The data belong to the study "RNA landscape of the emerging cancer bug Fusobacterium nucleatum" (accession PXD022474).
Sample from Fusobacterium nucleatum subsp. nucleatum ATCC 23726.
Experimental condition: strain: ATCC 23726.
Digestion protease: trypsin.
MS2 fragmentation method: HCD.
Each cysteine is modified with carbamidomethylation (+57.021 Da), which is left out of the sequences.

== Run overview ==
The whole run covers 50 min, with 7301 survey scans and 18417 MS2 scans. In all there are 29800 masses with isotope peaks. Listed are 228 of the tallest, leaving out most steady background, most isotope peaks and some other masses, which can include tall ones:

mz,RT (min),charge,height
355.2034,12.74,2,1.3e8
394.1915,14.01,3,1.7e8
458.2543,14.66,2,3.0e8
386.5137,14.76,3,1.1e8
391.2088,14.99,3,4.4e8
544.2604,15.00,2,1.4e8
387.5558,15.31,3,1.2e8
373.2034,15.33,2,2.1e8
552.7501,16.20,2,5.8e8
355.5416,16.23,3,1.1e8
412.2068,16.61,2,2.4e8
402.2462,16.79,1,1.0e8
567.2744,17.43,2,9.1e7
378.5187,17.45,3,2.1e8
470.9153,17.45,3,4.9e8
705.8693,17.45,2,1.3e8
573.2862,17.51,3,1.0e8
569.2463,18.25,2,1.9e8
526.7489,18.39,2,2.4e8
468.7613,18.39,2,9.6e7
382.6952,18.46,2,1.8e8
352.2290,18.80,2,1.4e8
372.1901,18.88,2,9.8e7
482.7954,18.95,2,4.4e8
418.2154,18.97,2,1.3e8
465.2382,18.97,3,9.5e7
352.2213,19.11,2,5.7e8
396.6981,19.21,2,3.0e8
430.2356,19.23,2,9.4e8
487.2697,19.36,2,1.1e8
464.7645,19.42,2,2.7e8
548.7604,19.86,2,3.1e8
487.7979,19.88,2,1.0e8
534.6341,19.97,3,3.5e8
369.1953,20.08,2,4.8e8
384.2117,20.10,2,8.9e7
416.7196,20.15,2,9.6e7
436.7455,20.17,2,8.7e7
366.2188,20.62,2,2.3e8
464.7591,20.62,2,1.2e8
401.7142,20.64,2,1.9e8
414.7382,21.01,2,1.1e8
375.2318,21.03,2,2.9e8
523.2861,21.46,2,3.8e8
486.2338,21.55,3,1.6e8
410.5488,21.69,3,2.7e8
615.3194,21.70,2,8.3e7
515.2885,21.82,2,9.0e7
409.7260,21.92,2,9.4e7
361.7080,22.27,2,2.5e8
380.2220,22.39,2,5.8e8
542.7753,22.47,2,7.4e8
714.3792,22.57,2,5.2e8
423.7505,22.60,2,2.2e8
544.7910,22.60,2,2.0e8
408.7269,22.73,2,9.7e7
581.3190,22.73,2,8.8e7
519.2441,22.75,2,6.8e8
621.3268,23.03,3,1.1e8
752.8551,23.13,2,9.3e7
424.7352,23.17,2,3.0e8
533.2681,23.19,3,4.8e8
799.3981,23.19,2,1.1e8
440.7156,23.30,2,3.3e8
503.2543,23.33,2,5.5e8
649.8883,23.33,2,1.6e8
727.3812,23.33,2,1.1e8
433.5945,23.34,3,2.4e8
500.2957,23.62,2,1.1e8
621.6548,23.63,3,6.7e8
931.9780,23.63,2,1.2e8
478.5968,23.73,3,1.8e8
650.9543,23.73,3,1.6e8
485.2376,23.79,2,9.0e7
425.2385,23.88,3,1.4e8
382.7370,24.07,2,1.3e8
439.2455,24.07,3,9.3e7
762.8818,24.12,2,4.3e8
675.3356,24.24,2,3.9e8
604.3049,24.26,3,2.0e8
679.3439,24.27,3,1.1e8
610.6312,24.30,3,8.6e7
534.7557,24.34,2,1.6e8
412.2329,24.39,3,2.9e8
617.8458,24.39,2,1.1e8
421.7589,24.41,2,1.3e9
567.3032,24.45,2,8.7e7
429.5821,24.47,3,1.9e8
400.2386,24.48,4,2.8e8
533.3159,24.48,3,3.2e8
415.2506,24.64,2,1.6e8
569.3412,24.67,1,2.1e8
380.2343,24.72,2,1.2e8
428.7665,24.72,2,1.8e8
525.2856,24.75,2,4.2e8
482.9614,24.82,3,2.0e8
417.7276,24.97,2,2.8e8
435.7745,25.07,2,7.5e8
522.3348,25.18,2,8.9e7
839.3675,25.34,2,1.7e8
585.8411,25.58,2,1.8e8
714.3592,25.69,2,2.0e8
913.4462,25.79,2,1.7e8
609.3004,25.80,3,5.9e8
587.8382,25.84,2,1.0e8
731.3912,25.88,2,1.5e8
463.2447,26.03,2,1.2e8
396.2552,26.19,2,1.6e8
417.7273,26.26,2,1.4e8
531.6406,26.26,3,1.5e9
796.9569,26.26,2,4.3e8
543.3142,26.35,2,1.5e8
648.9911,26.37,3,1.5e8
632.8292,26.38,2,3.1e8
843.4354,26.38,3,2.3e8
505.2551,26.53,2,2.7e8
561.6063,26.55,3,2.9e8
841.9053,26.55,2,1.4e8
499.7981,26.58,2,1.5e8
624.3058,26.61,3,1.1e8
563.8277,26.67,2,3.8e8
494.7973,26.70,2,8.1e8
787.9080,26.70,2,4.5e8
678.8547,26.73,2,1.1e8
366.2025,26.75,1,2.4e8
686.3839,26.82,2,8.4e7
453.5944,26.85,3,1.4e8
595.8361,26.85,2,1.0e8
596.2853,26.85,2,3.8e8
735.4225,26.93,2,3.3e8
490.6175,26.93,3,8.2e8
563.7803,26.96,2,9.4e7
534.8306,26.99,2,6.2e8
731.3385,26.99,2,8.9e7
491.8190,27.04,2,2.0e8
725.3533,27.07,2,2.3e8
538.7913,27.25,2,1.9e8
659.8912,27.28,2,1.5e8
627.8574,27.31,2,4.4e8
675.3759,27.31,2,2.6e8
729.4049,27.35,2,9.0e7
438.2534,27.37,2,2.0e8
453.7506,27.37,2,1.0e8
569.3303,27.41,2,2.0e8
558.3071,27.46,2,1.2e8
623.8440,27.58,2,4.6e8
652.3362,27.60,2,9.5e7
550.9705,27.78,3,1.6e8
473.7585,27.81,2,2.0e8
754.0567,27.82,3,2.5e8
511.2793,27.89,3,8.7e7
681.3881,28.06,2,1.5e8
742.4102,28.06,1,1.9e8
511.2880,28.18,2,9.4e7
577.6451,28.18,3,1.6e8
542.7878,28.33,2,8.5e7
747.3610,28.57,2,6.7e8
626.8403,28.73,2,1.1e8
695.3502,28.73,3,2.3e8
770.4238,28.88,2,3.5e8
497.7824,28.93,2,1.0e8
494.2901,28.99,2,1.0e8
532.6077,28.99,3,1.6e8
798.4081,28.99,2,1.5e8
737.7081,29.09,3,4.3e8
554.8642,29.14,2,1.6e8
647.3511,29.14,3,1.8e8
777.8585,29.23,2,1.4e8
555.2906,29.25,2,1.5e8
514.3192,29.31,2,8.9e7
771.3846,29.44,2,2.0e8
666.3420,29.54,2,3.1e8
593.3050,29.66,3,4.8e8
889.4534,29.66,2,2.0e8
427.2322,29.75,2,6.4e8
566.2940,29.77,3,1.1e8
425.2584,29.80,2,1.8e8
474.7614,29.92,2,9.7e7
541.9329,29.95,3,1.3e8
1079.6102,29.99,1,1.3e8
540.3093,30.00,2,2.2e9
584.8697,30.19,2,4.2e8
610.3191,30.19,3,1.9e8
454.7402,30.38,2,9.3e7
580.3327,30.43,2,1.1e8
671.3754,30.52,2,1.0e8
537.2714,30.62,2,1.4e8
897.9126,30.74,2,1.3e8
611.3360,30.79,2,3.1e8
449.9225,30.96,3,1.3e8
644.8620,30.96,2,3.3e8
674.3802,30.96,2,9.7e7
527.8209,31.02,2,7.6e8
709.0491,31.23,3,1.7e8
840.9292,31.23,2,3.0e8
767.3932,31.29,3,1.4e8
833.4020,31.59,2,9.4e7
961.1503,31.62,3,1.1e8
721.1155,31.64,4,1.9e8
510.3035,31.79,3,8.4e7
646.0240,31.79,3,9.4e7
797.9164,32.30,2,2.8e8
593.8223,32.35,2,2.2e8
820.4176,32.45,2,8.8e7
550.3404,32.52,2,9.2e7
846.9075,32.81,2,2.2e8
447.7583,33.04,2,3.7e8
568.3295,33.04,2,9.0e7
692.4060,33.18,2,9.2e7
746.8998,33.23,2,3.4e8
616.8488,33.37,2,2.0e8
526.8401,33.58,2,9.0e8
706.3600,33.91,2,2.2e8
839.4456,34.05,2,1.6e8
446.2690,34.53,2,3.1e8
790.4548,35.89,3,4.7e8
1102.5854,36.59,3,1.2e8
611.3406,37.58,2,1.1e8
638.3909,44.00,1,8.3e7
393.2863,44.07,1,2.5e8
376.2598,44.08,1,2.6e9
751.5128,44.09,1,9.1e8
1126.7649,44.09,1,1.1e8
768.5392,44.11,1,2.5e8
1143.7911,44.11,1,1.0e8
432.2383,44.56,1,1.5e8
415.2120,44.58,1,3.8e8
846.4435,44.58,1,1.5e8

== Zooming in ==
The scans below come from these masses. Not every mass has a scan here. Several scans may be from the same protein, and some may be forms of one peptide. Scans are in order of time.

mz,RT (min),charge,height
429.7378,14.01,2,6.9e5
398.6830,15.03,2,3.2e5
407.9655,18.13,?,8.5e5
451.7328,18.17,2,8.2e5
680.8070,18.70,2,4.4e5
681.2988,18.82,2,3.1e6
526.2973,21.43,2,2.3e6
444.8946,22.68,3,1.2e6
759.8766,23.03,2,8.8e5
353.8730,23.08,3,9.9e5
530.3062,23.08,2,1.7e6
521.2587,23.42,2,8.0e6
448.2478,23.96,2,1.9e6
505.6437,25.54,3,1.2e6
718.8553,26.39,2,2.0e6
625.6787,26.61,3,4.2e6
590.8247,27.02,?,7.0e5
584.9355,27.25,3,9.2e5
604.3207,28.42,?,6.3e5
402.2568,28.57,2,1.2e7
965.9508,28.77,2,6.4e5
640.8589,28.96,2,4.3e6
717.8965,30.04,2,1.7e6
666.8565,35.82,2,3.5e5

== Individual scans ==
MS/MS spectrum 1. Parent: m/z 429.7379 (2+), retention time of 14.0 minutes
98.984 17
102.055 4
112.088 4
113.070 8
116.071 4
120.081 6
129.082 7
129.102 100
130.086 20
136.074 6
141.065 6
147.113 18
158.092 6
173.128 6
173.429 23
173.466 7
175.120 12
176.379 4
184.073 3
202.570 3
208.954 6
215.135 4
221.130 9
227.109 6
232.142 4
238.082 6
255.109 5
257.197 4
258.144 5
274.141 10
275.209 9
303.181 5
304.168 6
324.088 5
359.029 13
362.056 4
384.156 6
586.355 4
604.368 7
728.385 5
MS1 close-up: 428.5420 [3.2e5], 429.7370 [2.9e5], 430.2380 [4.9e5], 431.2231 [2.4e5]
Peak labels: 147.113 is y(1); 275.209 is y(2); 604.368 is y(5); 141.065 is b(1); 255.109 is b(2); 384.156 is b(3); 129.102 is y(1)-H2O; 130.086 is y(1)-NH3; 257.197 is y(2)-H2O; 586.355 is y(5)-H2O; 238.082 is b(2)-NH3; 113.070 is a(1); 102.055 is immonium E
Match: (+26.02)-NNESIKK
Assignment confidence: 0.85
Also possible: anything else (prob. 0.15)

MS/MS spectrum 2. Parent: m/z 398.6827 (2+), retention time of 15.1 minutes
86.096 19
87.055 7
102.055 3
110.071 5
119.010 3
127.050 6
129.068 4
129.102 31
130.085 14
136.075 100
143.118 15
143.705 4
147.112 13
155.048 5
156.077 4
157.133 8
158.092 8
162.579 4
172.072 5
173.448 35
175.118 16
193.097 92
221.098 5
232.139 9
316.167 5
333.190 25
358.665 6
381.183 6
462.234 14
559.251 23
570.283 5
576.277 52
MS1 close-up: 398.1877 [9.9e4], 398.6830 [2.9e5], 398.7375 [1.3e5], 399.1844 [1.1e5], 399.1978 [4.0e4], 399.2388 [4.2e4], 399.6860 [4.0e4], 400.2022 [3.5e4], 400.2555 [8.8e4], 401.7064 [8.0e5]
Peak labels: 175.118 is y(1); 232.139 is y(2); 333.190 is y(3); 462.234 is y(4); 576.277 is y(5); 158.092 is y(1)-NH3; 316.167 is y(3)-NH3; 559.251 is y(5)-NH3; 193.097 is a(2); 87.055 is immonium N; 102.055 is immonium E; 136.075 is immonium Y
Match: GYNETGR
Assignment confidence: 0.95
Also possible: none

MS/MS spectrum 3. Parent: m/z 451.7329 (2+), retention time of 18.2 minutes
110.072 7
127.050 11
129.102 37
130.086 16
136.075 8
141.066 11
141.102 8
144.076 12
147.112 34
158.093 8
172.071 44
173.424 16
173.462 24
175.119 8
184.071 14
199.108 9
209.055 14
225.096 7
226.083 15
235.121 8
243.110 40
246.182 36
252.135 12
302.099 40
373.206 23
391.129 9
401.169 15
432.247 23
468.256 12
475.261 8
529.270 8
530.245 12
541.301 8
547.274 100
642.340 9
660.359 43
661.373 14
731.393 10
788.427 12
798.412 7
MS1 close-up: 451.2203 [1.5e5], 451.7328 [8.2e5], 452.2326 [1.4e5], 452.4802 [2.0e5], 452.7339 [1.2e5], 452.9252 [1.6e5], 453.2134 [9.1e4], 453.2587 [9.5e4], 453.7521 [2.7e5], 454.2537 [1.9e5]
Peak labels: 147.112 is y(1); 246.182 is y(2); 432.247 is y(4); 547.274 is y(5); 660.359 is y(6); 731.393 is y(7); 788.427 is y(8); 172.071 is b(2); 243.110 is b(3); 129.102 is y(1)-H2O; 130.086 is y(1)-NH3; 529.270 is y(5)-H2O; 530.245 is y(5)-NH3; 225.096 is b(3)-H2O; 226.083 is b(3)-NH3; 144.076 is a(2); 302.099 is internal-N(+0.98)GE; 401.169 is internal-N(+0.98)GEV
Match: NGAIN(+0.98)GEVK
Assignment confidence: 0.99
Also possible: none

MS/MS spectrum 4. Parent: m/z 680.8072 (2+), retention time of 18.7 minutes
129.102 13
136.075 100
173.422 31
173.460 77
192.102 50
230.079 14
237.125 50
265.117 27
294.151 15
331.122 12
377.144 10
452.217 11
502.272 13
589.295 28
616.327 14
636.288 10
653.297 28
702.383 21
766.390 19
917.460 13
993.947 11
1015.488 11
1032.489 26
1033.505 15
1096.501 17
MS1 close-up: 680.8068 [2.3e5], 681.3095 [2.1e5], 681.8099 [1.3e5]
Peak labels: 294.151 is y(2); 452.217 is y(4); 653.297 is y(6); 766.390 is y(7); 1096.501 is y(10); 265.117 is b(2); 129.102 is y(1)-H2O; 589.295 is y(6)-CH4SO; 702.383 is y(7)-CH4SO; 237.125 is a(2); 230.079 is internal-DN; 136.075 is immonium Y
Match: YTDNTLSNGTM(+15.99)K
Assignment confidence: 0.90
Also possible: none

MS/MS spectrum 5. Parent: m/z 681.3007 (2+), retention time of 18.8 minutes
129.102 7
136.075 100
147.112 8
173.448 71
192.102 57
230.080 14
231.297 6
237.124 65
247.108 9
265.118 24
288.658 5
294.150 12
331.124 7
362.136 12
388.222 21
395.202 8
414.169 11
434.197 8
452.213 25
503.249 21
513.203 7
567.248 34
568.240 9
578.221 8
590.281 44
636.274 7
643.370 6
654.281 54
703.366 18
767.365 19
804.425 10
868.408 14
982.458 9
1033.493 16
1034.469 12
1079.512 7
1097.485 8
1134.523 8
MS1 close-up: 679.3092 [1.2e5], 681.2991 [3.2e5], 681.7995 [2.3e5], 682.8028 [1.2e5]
Against scan 4, the neutral mass is about 0.99 Da heavier. The peaks in common include that scan's b(2), y(2) and y(4). Shifted by that mass: that scan's y(6) to 654.281, y(7) to 767.365, y(10) to 1097.485.
Peak labels: 147.112 is y(1); 294.150 is y(2); 395.202 is y(3); 452.213 is y(4); 567.248 is y(5); 654.281 is y(6); 767.365 is y(7); 868.408 is y(8); 982.458 is y(9); 1097.485 is y(10); 265.118 is b(2); 129.102 is y(1)-H2O; 388.222 is y(4)-CH4SO; 503.249 is y(5)-CH4SO; 590.281 is y(6)-CH4SO; 636.274 is y(6)-H2O; 703.366 is y(7)-CH4SO; 247.108 is b(2)-H2O; 362.136 is b(3)-H2O; 237.124 is a(2); 230.080 is internal-DN; 331.124 is internal-TDN; 136.075 is immonium Y
Match: YTDNTLSN(+0.98)GTM(+15.99)K
Assignment confidence: 0.99
Also possible: none

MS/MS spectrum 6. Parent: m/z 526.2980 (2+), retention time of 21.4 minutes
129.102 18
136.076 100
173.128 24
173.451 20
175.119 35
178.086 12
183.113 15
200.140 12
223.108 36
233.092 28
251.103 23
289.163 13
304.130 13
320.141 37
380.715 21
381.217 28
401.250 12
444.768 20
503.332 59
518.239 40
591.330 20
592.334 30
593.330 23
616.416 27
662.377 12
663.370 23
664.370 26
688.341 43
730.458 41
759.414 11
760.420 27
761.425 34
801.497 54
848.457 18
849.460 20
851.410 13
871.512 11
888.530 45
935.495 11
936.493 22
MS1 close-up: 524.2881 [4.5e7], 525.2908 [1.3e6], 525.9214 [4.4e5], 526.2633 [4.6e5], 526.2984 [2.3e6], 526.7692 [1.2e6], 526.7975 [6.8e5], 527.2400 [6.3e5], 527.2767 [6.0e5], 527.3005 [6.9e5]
Peak labels: 175.119 is y(1); 503.332 is y(4); 616.416 is y(5); 730.458 is y(6); 801.497 is y(7); 401.250 is y(7)^2+; 888.530 is y(8); 444.768 is y(8)^2+; 251.103 is b(2); 233.092 is b(2)-H2O; 304.130 is b(3)-H2O; 223.108 is a(2); 136.076 is immonium Y
Match: YSANISLKR
Assignment confidence: 0.99
Also possible: none

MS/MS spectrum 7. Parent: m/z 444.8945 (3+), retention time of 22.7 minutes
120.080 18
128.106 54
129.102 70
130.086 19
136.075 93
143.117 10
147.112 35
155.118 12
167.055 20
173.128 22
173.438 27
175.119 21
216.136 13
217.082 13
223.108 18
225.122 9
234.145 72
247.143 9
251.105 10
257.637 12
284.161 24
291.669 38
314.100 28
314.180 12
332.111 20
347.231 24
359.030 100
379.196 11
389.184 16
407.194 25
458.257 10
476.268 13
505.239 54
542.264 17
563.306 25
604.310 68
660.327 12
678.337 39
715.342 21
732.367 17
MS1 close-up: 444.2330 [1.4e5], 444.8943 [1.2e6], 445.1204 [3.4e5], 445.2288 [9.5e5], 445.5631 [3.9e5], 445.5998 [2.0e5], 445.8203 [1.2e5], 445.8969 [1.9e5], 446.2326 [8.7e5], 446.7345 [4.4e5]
Peak labels: 147.112 is y(1); 234.145 is y(2); 347.231 is y(3); 476.268 is y(4); 563.306 is y(5); 678.337 is y(6); 379.196 is b(3); 542.264 is b(4); 129.102 is y(1)-H2O; 130.086 is y(1)-NH3; 216.136 is y(2)-H2O; 458.257 is y(4)-H2O; 660.327 is y(6)-H2O; 314.100 is internal-DSE-H2O; 332.111 is internal-DSE; 136.075 is immonium Y
Match: YKSYIDSEISK
Assignment confidence: 0.99
Also possible: none

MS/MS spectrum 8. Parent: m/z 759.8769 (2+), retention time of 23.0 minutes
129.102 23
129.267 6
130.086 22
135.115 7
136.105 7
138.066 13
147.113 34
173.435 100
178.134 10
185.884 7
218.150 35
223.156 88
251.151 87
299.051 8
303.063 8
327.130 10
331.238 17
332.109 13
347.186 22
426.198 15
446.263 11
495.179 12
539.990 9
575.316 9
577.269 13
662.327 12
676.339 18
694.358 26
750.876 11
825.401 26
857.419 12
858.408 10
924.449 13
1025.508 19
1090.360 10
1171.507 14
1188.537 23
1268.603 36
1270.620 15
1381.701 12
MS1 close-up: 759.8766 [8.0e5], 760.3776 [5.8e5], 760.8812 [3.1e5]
Peak labels: 147.113 is y(1); 218.150 is y(2); 331.238 is y(3); 446.263 is y(4); 662.327 is y(6); 825.401 is y(7); 924.449 is y(8); 1025.508 is y(9); 1268.603 is y(11); 1381.701 is y(12); 251.151 is b(2); 694.358 is b(6); 857.419 is b(7); 1188.537 is b(10); 129.102 is y(1)-H2O; 130.086 is y(1)-NH3; 347.186 is b(3)-H2O; 577.269 is b(5)-H2O; 676.339 is b(6)-H2O; 1171.507 is b(10)-NH3; 223.156 is a(2); 750.876 is precursor-H2O^2+; 332.109 is internal-SED
Match: HLNETVYSEDLAK
Assignment confidence: 0.99
Also possible: none

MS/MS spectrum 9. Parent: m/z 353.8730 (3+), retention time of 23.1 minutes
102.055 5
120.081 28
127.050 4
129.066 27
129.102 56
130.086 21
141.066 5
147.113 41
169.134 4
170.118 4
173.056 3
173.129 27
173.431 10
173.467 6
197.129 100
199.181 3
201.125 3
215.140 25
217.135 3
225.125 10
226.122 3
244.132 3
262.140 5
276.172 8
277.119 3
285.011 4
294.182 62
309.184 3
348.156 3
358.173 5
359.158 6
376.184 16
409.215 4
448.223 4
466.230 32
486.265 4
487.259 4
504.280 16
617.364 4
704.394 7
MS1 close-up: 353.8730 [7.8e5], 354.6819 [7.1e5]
Peak labels: 147.113 is y(1); 262.140 is y(2); 376.184 is y(3); 504.280 is y(4); 617.364 is y(5); 309.184 is y(5)^2+; 704.394 is y(6); 129.102 is y(1)-H2O; 130.086 is y(1)-NH3; 244.132 is y(2)-H2O; 358.173 is y(3)-H2O; 359.158 is y(3)-NH3; 486.265 is y(4)-H2O; 225.125 is b(2)-H2O; 102.055 is a(1); 215.140 is a(2)
Match: ELLSLKNDK
Assignment confidence: 0.99
Also possible: none

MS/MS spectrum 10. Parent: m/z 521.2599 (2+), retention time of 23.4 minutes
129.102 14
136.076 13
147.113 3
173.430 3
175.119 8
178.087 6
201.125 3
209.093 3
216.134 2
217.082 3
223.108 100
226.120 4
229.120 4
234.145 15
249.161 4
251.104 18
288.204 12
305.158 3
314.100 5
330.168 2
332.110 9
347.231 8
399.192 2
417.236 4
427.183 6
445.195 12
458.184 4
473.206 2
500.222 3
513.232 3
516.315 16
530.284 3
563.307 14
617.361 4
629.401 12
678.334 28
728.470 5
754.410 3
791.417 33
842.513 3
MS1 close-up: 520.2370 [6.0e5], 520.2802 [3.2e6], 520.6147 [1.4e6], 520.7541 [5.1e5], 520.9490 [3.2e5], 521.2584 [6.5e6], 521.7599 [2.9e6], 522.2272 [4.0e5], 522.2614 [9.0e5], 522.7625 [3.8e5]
Against scan 7, the neutral mass is about 291.16 Da lighter. Recurring here: scan 7's y(1), y(2), y(3), y(5) and y(6). Shifted by that mass: that scan's b(4) to 251.104 (b(2) here).
Peak labels: 147.113 is y(1); 234.145 is y(2); 347.231 is y(3); 563.307 is y(5); 678.334 is y(6); 791.417 is y(7); 251.104 is b(2); 129.102 is y(1)-H2O; 216.134 is y(2)-H2O; 223.108 is a(2); 201.125 is internal-IS; 217.082 is internal-SE; 229.120 is internal-ID; 314.100 is internal-DSE-H2O; 330.168 is internal-SEI; 332.110 is internal-DSE; 445.195 is internal-IDSE; 136.076 is immonium Y
Match: SYIDSEISK
Assignment confidence: 0.99
Also possible: none
Probable second peptide in the scan: DKNDDKNVIVEIR/3 at m/z 519.95, with 175.119 is y(1); 288.204 is y(2); 516.315 is y(4); 629.401 is y(5); 728.470 is y(6); 842.513 is y(7)

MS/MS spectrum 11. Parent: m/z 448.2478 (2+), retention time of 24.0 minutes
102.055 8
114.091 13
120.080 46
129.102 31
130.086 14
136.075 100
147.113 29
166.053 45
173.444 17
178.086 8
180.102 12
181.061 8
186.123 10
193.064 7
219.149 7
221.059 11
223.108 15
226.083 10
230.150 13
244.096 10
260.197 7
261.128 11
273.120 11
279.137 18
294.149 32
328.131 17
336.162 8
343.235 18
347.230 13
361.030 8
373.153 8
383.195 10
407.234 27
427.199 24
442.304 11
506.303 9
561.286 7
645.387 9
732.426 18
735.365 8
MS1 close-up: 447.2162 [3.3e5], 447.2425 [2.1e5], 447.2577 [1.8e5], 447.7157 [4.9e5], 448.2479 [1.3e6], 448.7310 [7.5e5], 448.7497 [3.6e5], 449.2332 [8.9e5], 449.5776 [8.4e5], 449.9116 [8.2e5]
Relative to scan 6, this peptide measures about 156.10 Da lighter. Moved by the same mass: that scan's y(4) to 347.230 (y(3) here), y(7) to 645.387 (y(6) here), y(8) to 732.426 (y(7) here).
Peak labels: 147.113 is y(1); 260.197 is y(2); 347.230 is y(3); 645.387 is y(6); 732.426 is y(7); 129.102 is y(1)-H2O; 130.086 is y(1)-NH3; 442.304 is y(4)-H2O; 223.108 is a(2); 273.120 is internal-SAN; 136.075 is immonium Y
Match: YSANISLK
Assignment confidence: 0.90
Also possible: none

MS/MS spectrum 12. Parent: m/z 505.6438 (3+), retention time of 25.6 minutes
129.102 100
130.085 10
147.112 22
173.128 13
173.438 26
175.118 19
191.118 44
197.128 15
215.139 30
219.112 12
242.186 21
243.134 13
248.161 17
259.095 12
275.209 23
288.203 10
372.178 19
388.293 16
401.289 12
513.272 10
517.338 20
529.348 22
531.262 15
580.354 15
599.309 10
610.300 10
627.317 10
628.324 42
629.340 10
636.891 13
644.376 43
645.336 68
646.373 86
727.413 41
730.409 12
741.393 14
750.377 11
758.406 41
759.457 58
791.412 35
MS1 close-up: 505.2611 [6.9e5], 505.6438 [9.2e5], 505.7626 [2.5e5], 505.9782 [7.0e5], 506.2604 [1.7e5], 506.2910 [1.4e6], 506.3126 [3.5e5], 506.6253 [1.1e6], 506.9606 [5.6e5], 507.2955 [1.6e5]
Peak labels: 147.112 is y(1); 248.161 is y(2); 580.354 is y(10)^2+; 636.891 is y(11)^2+; 243.134 is b(2); 129.102 is y(1)-H2O; 130.085 is y(1)-NH3; 215.139 is a(2)
Match: ELLSLKNDKLITK
Assignment confidence: 0.90
Also possible: none

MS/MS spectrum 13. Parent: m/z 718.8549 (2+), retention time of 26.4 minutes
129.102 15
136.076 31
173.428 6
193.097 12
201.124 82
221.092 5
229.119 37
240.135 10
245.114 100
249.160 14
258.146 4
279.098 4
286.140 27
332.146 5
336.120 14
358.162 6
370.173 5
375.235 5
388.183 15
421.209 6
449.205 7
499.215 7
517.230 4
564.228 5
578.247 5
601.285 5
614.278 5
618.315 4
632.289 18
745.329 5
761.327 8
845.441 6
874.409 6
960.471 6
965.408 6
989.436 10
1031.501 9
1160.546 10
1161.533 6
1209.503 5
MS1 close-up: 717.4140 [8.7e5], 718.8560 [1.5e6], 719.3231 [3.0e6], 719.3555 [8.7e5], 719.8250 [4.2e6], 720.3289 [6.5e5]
Peak labels: 375.235 is y(3); 618.315 is y(5); 845.441 is y(7); 960.471 is y(8); 1031.501 is y(9); 1160.546 is y(10); 601.285 is y(5)-NH3; 388.183 is b(3)-H2O; 249.160 is a(2); 136.076 is immonium Y
Match: LYEADNLQDSIR
Assignment confidence: 0.99
Also possible: none

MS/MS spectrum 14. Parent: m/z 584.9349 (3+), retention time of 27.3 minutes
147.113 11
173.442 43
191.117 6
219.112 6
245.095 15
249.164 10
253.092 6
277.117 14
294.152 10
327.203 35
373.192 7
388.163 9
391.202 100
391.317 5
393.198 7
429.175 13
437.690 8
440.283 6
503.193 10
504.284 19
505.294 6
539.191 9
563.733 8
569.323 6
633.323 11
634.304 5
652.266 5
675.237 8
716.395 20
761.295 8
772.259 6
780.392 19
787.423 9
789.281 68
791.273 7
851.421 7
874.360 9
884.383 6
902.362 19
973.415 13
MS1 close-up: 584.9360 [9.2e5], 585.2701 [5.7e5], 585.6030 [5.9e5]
Peak labels: 147.113 is y(1); 294.152 is y(2); 391.202 is y(3); 504.284 is y(4); 633.323 is y(5); 780.392 is y(6); 851.421 is y(7); 388.163 is b(3); 503.193 is b(4); 675.237 is b(6); 789.281 is b(7); 902.362 is b(8); 973.415 is b(9); 277.117 is y(2)-NH3; 327.203 is y(3)-CH4SO; 373.192 is y(3)-H2O; 716.395 is y(6)-CH4SO; 772.259 is b(7)-NH3; 191.117 is internal-AF-CO; 219.112 is internal-AF; 245.095 is internal-PM(+15.99); 253.092 is internal-HD
Match: SYHDN(+0.98)GNLAFEIPM(+15.99)K
Assignment confidence: 0.90
Also possible: none

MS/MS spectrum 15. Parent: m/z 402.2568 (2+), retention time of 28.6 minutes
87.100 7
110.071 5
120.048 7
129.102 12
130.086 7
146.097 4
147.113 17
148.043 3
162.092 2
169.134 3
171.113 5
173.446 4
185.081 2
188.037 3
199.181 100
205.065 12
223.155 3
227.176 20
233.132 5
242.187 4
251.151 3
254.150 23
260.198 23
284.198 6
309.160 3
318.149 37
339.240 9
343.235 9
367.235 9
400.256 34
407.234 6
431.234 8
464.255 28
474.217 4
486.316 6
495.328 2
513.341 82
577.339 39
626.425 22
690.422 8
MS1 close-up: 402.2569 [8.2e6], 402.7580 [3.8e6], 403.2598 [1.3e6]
Peak labels: 147.113 is y(1); 260.198 is y(2); 407.234 is y(3); 464.255 is y(4); 577.339 is y(5); 690.422 is y(6); 227.176 is b(2); 129.102 is y(1)-H2O; 130.086 is y(1)-NH3; 242.187 is y(2)-H2O; 343.235 is y(3)-CH4SO; 400.256 is y(4)-CH4SO; 513.341 is y(5)-CH4SO; 626.425 is y(6)-CH4SO; 199.181 is a(2); 171.113 is internal-LG; 205.065 is internal-GM(+15.99); 284.198 is internal-LLG; 318.149 is internal-LGM(+15.99); 431.234 is internal-LLGM(+15.99)
Match: LLLGM(+15.99)IK
Assignment confidence: 0.99
Also possible: none

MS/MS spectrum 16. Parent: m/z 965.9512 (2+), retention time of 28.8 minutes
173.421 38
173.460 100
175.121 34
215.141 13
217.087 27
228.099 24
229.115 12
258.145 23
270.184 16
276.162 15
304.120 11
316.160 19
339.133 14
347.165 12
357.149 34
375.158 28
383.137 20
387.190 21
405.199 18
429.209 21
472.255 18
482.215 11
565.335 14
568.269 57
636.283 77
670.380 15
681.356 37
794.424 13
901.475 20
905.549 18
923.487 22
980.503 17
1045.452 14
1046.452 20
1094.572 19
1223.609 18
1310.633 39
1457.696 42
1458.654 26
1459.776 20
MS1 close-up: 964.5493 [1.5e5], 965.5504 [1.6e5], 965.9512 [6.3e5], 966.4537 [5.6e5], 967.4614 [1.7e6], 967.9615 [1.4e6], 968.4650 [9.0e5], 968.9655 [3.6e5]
Peak labels: 276.162 is y(2); 405.199 is y(3); 568.269 is y(4); 681.356 is y(5); 923.487 is y(7); 980.503 is y(8); 1223.609 is y(10); 1310.633 is y(11); 1457.696 is y(12); 375.158 is b(4); 258.145 is y(2)-H2O; 387.190 is y(3)-H2O; 228.099 is b(3)-H2O; 357.149 is b(4)-H2O; 304.120 is internal-SSE
Match: ASSEVFSENGELLYEEK
Assignment confidence: 0.99
Also possible: none

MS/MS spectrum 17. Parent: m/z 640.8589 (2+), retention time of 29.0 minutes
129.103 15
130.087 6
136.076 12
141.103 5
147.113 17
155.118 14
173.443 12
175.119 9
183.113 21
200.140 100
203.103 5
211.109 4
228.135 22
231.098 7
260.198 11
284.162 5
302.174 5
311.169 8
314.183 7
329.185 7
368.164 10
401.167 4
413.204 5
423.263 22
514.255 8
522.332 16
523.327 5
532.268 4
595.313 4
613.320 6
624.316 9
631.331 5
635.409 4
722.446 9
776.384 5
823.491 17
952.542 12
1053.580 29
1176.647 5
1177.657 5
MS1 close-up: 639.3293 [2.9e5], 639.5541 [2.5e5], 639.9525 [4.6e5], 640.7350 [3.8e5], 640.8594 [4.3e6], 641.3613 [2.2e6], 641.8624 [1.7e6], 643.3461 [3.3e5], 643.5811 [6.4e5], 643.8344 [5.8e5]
Peak labels: 147.113 is y(1); 260.198 is y(2); 423.263 is y(3); 522.332 is y(4); 635.409 is y(5); 722.446 is y(6); 823.491 is y(7); 952.542 is y(8); 1053.580 is y(9); 228.135 is b(2); 329.185 is b(3); 129.103 is y(1)-H2O; 130.087 is y(1)-NH3; 211.109 is b(2)-NH3; 311.169 is b(3)-H2O; 200.140 is a(2); 203.103 is internal-TE-CO; 231.098 is internal-TE; 284.162 is internal-TSI-H2O; 302.174 is internal-TSI; 136.076 is immonium Y
Match: NLTETSIVYIK
Assignment confidence: 0.99
Also possible: none

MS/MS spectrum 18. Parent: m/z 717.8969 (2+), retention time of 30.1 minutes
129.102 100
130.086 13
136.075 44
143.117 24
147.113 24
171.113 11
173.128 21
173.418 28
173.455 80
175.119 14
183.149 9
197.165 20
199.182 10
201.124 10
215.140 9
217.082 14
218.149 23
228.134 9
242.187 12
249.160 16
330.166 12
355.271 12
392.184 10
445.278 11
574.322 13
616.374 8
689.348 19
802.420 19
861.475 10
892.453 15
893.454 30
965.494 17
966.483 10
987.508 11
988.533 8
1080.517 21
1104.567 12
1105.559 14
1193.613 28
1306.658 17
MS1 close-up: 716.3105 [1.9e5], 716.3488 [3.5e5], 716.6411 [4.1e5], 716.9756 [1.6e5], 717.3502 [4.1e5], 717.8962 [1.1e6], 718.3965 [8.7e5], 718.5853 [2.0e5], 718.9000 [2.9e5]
Peak labels: 147.113 is y(1); 218.149 is y(2); 445.278 is y(4); 574.322 is y(5); 689.348 is y(6); 802.420 is y(7); 965.494 is y(8); 1080.517 is y(9); 1193.613 is y(10); 242.187 is b(2); 355.271 is b(3); 861.475 is b(7); 1104.567 is b(9); 129.102 is y(1)-H2O; 130.086 is y(1)-NH3; 201.124 is y(2)-NH3; 392.184 is internal-LDY; 136.075 is immonium Y
Match: KLLDYIDENLAK
Assignment confidence: 0.99
Also possible: none

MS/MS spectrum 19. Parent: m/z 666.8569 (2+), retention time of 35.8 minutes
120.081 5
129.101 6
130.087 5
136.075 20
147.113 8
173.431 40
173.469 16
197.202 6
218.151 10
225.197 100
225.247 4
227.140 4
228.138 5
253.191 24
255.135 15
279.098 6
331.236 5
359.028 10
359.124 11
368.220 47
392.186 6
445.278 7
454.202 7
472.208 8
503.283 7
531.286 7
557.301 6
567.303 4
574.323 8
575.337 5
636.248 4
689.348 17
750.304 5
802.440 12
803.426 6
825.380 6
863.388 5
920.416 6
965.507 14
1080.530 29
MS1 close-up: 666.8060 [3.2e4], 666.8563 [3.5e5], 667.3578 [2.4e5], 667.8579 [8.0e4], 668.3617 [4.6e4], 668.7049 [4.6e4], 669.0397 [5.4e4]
Compared with scan 18, the neutral mass is about 102.08 Da lighter. The peaks in common include that scan's y(1), y(2), y(4), y(5), y(6), y(8) and y(9). Shifted by that mass: scan 18's b(3) to 253.191 (b(2) here).
Peak labels: 147.113 is y(1); 218.151 is y(2); 331.236 is y(3); 445.278 is y(4); 574.323 is y(5); 689.348 is y(6); 802.440 is y(7); 965.507 is y(8); 1080.530 is y(9); 253.191 is b(2); 368.220 is b(3); 531.286 is b(4); 130.087 is y(1)-NH3; 557.301 is y(5)-NH3; 225.197 is a(2); 228.138 is internal-NL; 279.098 is internal-DY; 359.124 is internal-DEN; 392.186 is internal-LDY; 472.208 is internal-IDEN; 136.075 is immonium Y
Match: (+26.02)-LLDYIDENLAK
Assignment confidence: 0.85
Also possible: anything else (prob. 0.15)

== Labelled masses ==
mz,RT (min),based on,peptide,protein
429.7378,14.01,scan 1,(+26.02)-NNESIKK,MORN repeat protein (D5RFV0)
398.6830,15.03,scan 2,GYNETGR,ntpC
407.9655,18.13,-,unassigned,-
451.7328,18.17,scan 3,NGAIN(+0.98)GEVK,MORN repeat protein (D5RFV0)
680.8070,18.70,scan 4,YTDNTLSNGTM(+15.99)K,MORN repeat protein (D5RFV0)
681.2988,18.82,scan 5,YTDNTLSN(+0.98)GTM(+15.99)K,MORN repeat protein (D5RFV0)
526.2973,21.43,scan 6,YSANISLKR,MORN repeat protein (D5RFV0)
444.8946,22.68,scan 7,YKSYIDSEISK,MORN repeat protein (D5RFV0)
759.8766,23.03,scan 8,HLNETVYSEDLAK,ntpC
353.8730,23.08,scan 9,ELLSLKNDK,MORN repeat protein (D5RFV0)
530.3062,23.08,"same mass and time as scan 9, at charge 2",ELLSLKNDK,MORN repeat protein (D5RFV0)
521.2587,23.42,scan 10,SYIDSEISK,MORN repeat protein (D5RFV0)
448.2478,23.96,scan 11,YSANISLK,MORN repeat protein (D5RFV0)
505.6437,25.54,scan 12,ELLSLKNDKLITK,MORN repeat protein (D5RFV0)
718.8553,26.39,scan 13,LYEADNLQDSIR,ntpC
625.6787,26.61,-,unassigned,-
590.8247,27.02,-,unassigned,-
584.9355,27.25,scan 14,SYHDN(+0.98)GNLAFEIPM(+15.99)K,MORN repeat protein (D5RFV0)
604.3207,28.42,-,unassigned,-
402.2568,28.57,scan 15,LLLGM(+15.99)IK,MORN repeat protein (D5RFV0)
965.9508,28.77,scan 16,ASSEVFSENGELLYEEK,MORN repeat protein (D5RFV0)
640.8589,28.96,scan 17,NLTETSIVYIK,MORN repeat protein (D5RFV0)
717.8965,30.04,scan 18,KLLDYIDENLAK,MORN repeat protein (D5RFV0)
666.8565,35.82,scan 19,(+26.02)-LLDYIDENLAK,MORN repeat protein (D5RFV0)

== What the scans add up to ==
- Scans 1, 3, 4, 5, 6, 7, 9, 10, 11, 12, 14, 15, 16, 17, 18 and 19: 15 peptides of MORN repeat protein (HMPREF0397_2085, D5RFV0). These scans cover residues 43-49, 58-69, 75-100, 179-202, 217-234, 238-249 and 272-295 of its 343 residues.
- Scans 2, 8 and 13: 3 peptides of ATP synthase, subunit C (ntpC, D5RFM9). These scans cover residues 29-53 and 258-264 of its 333 residues.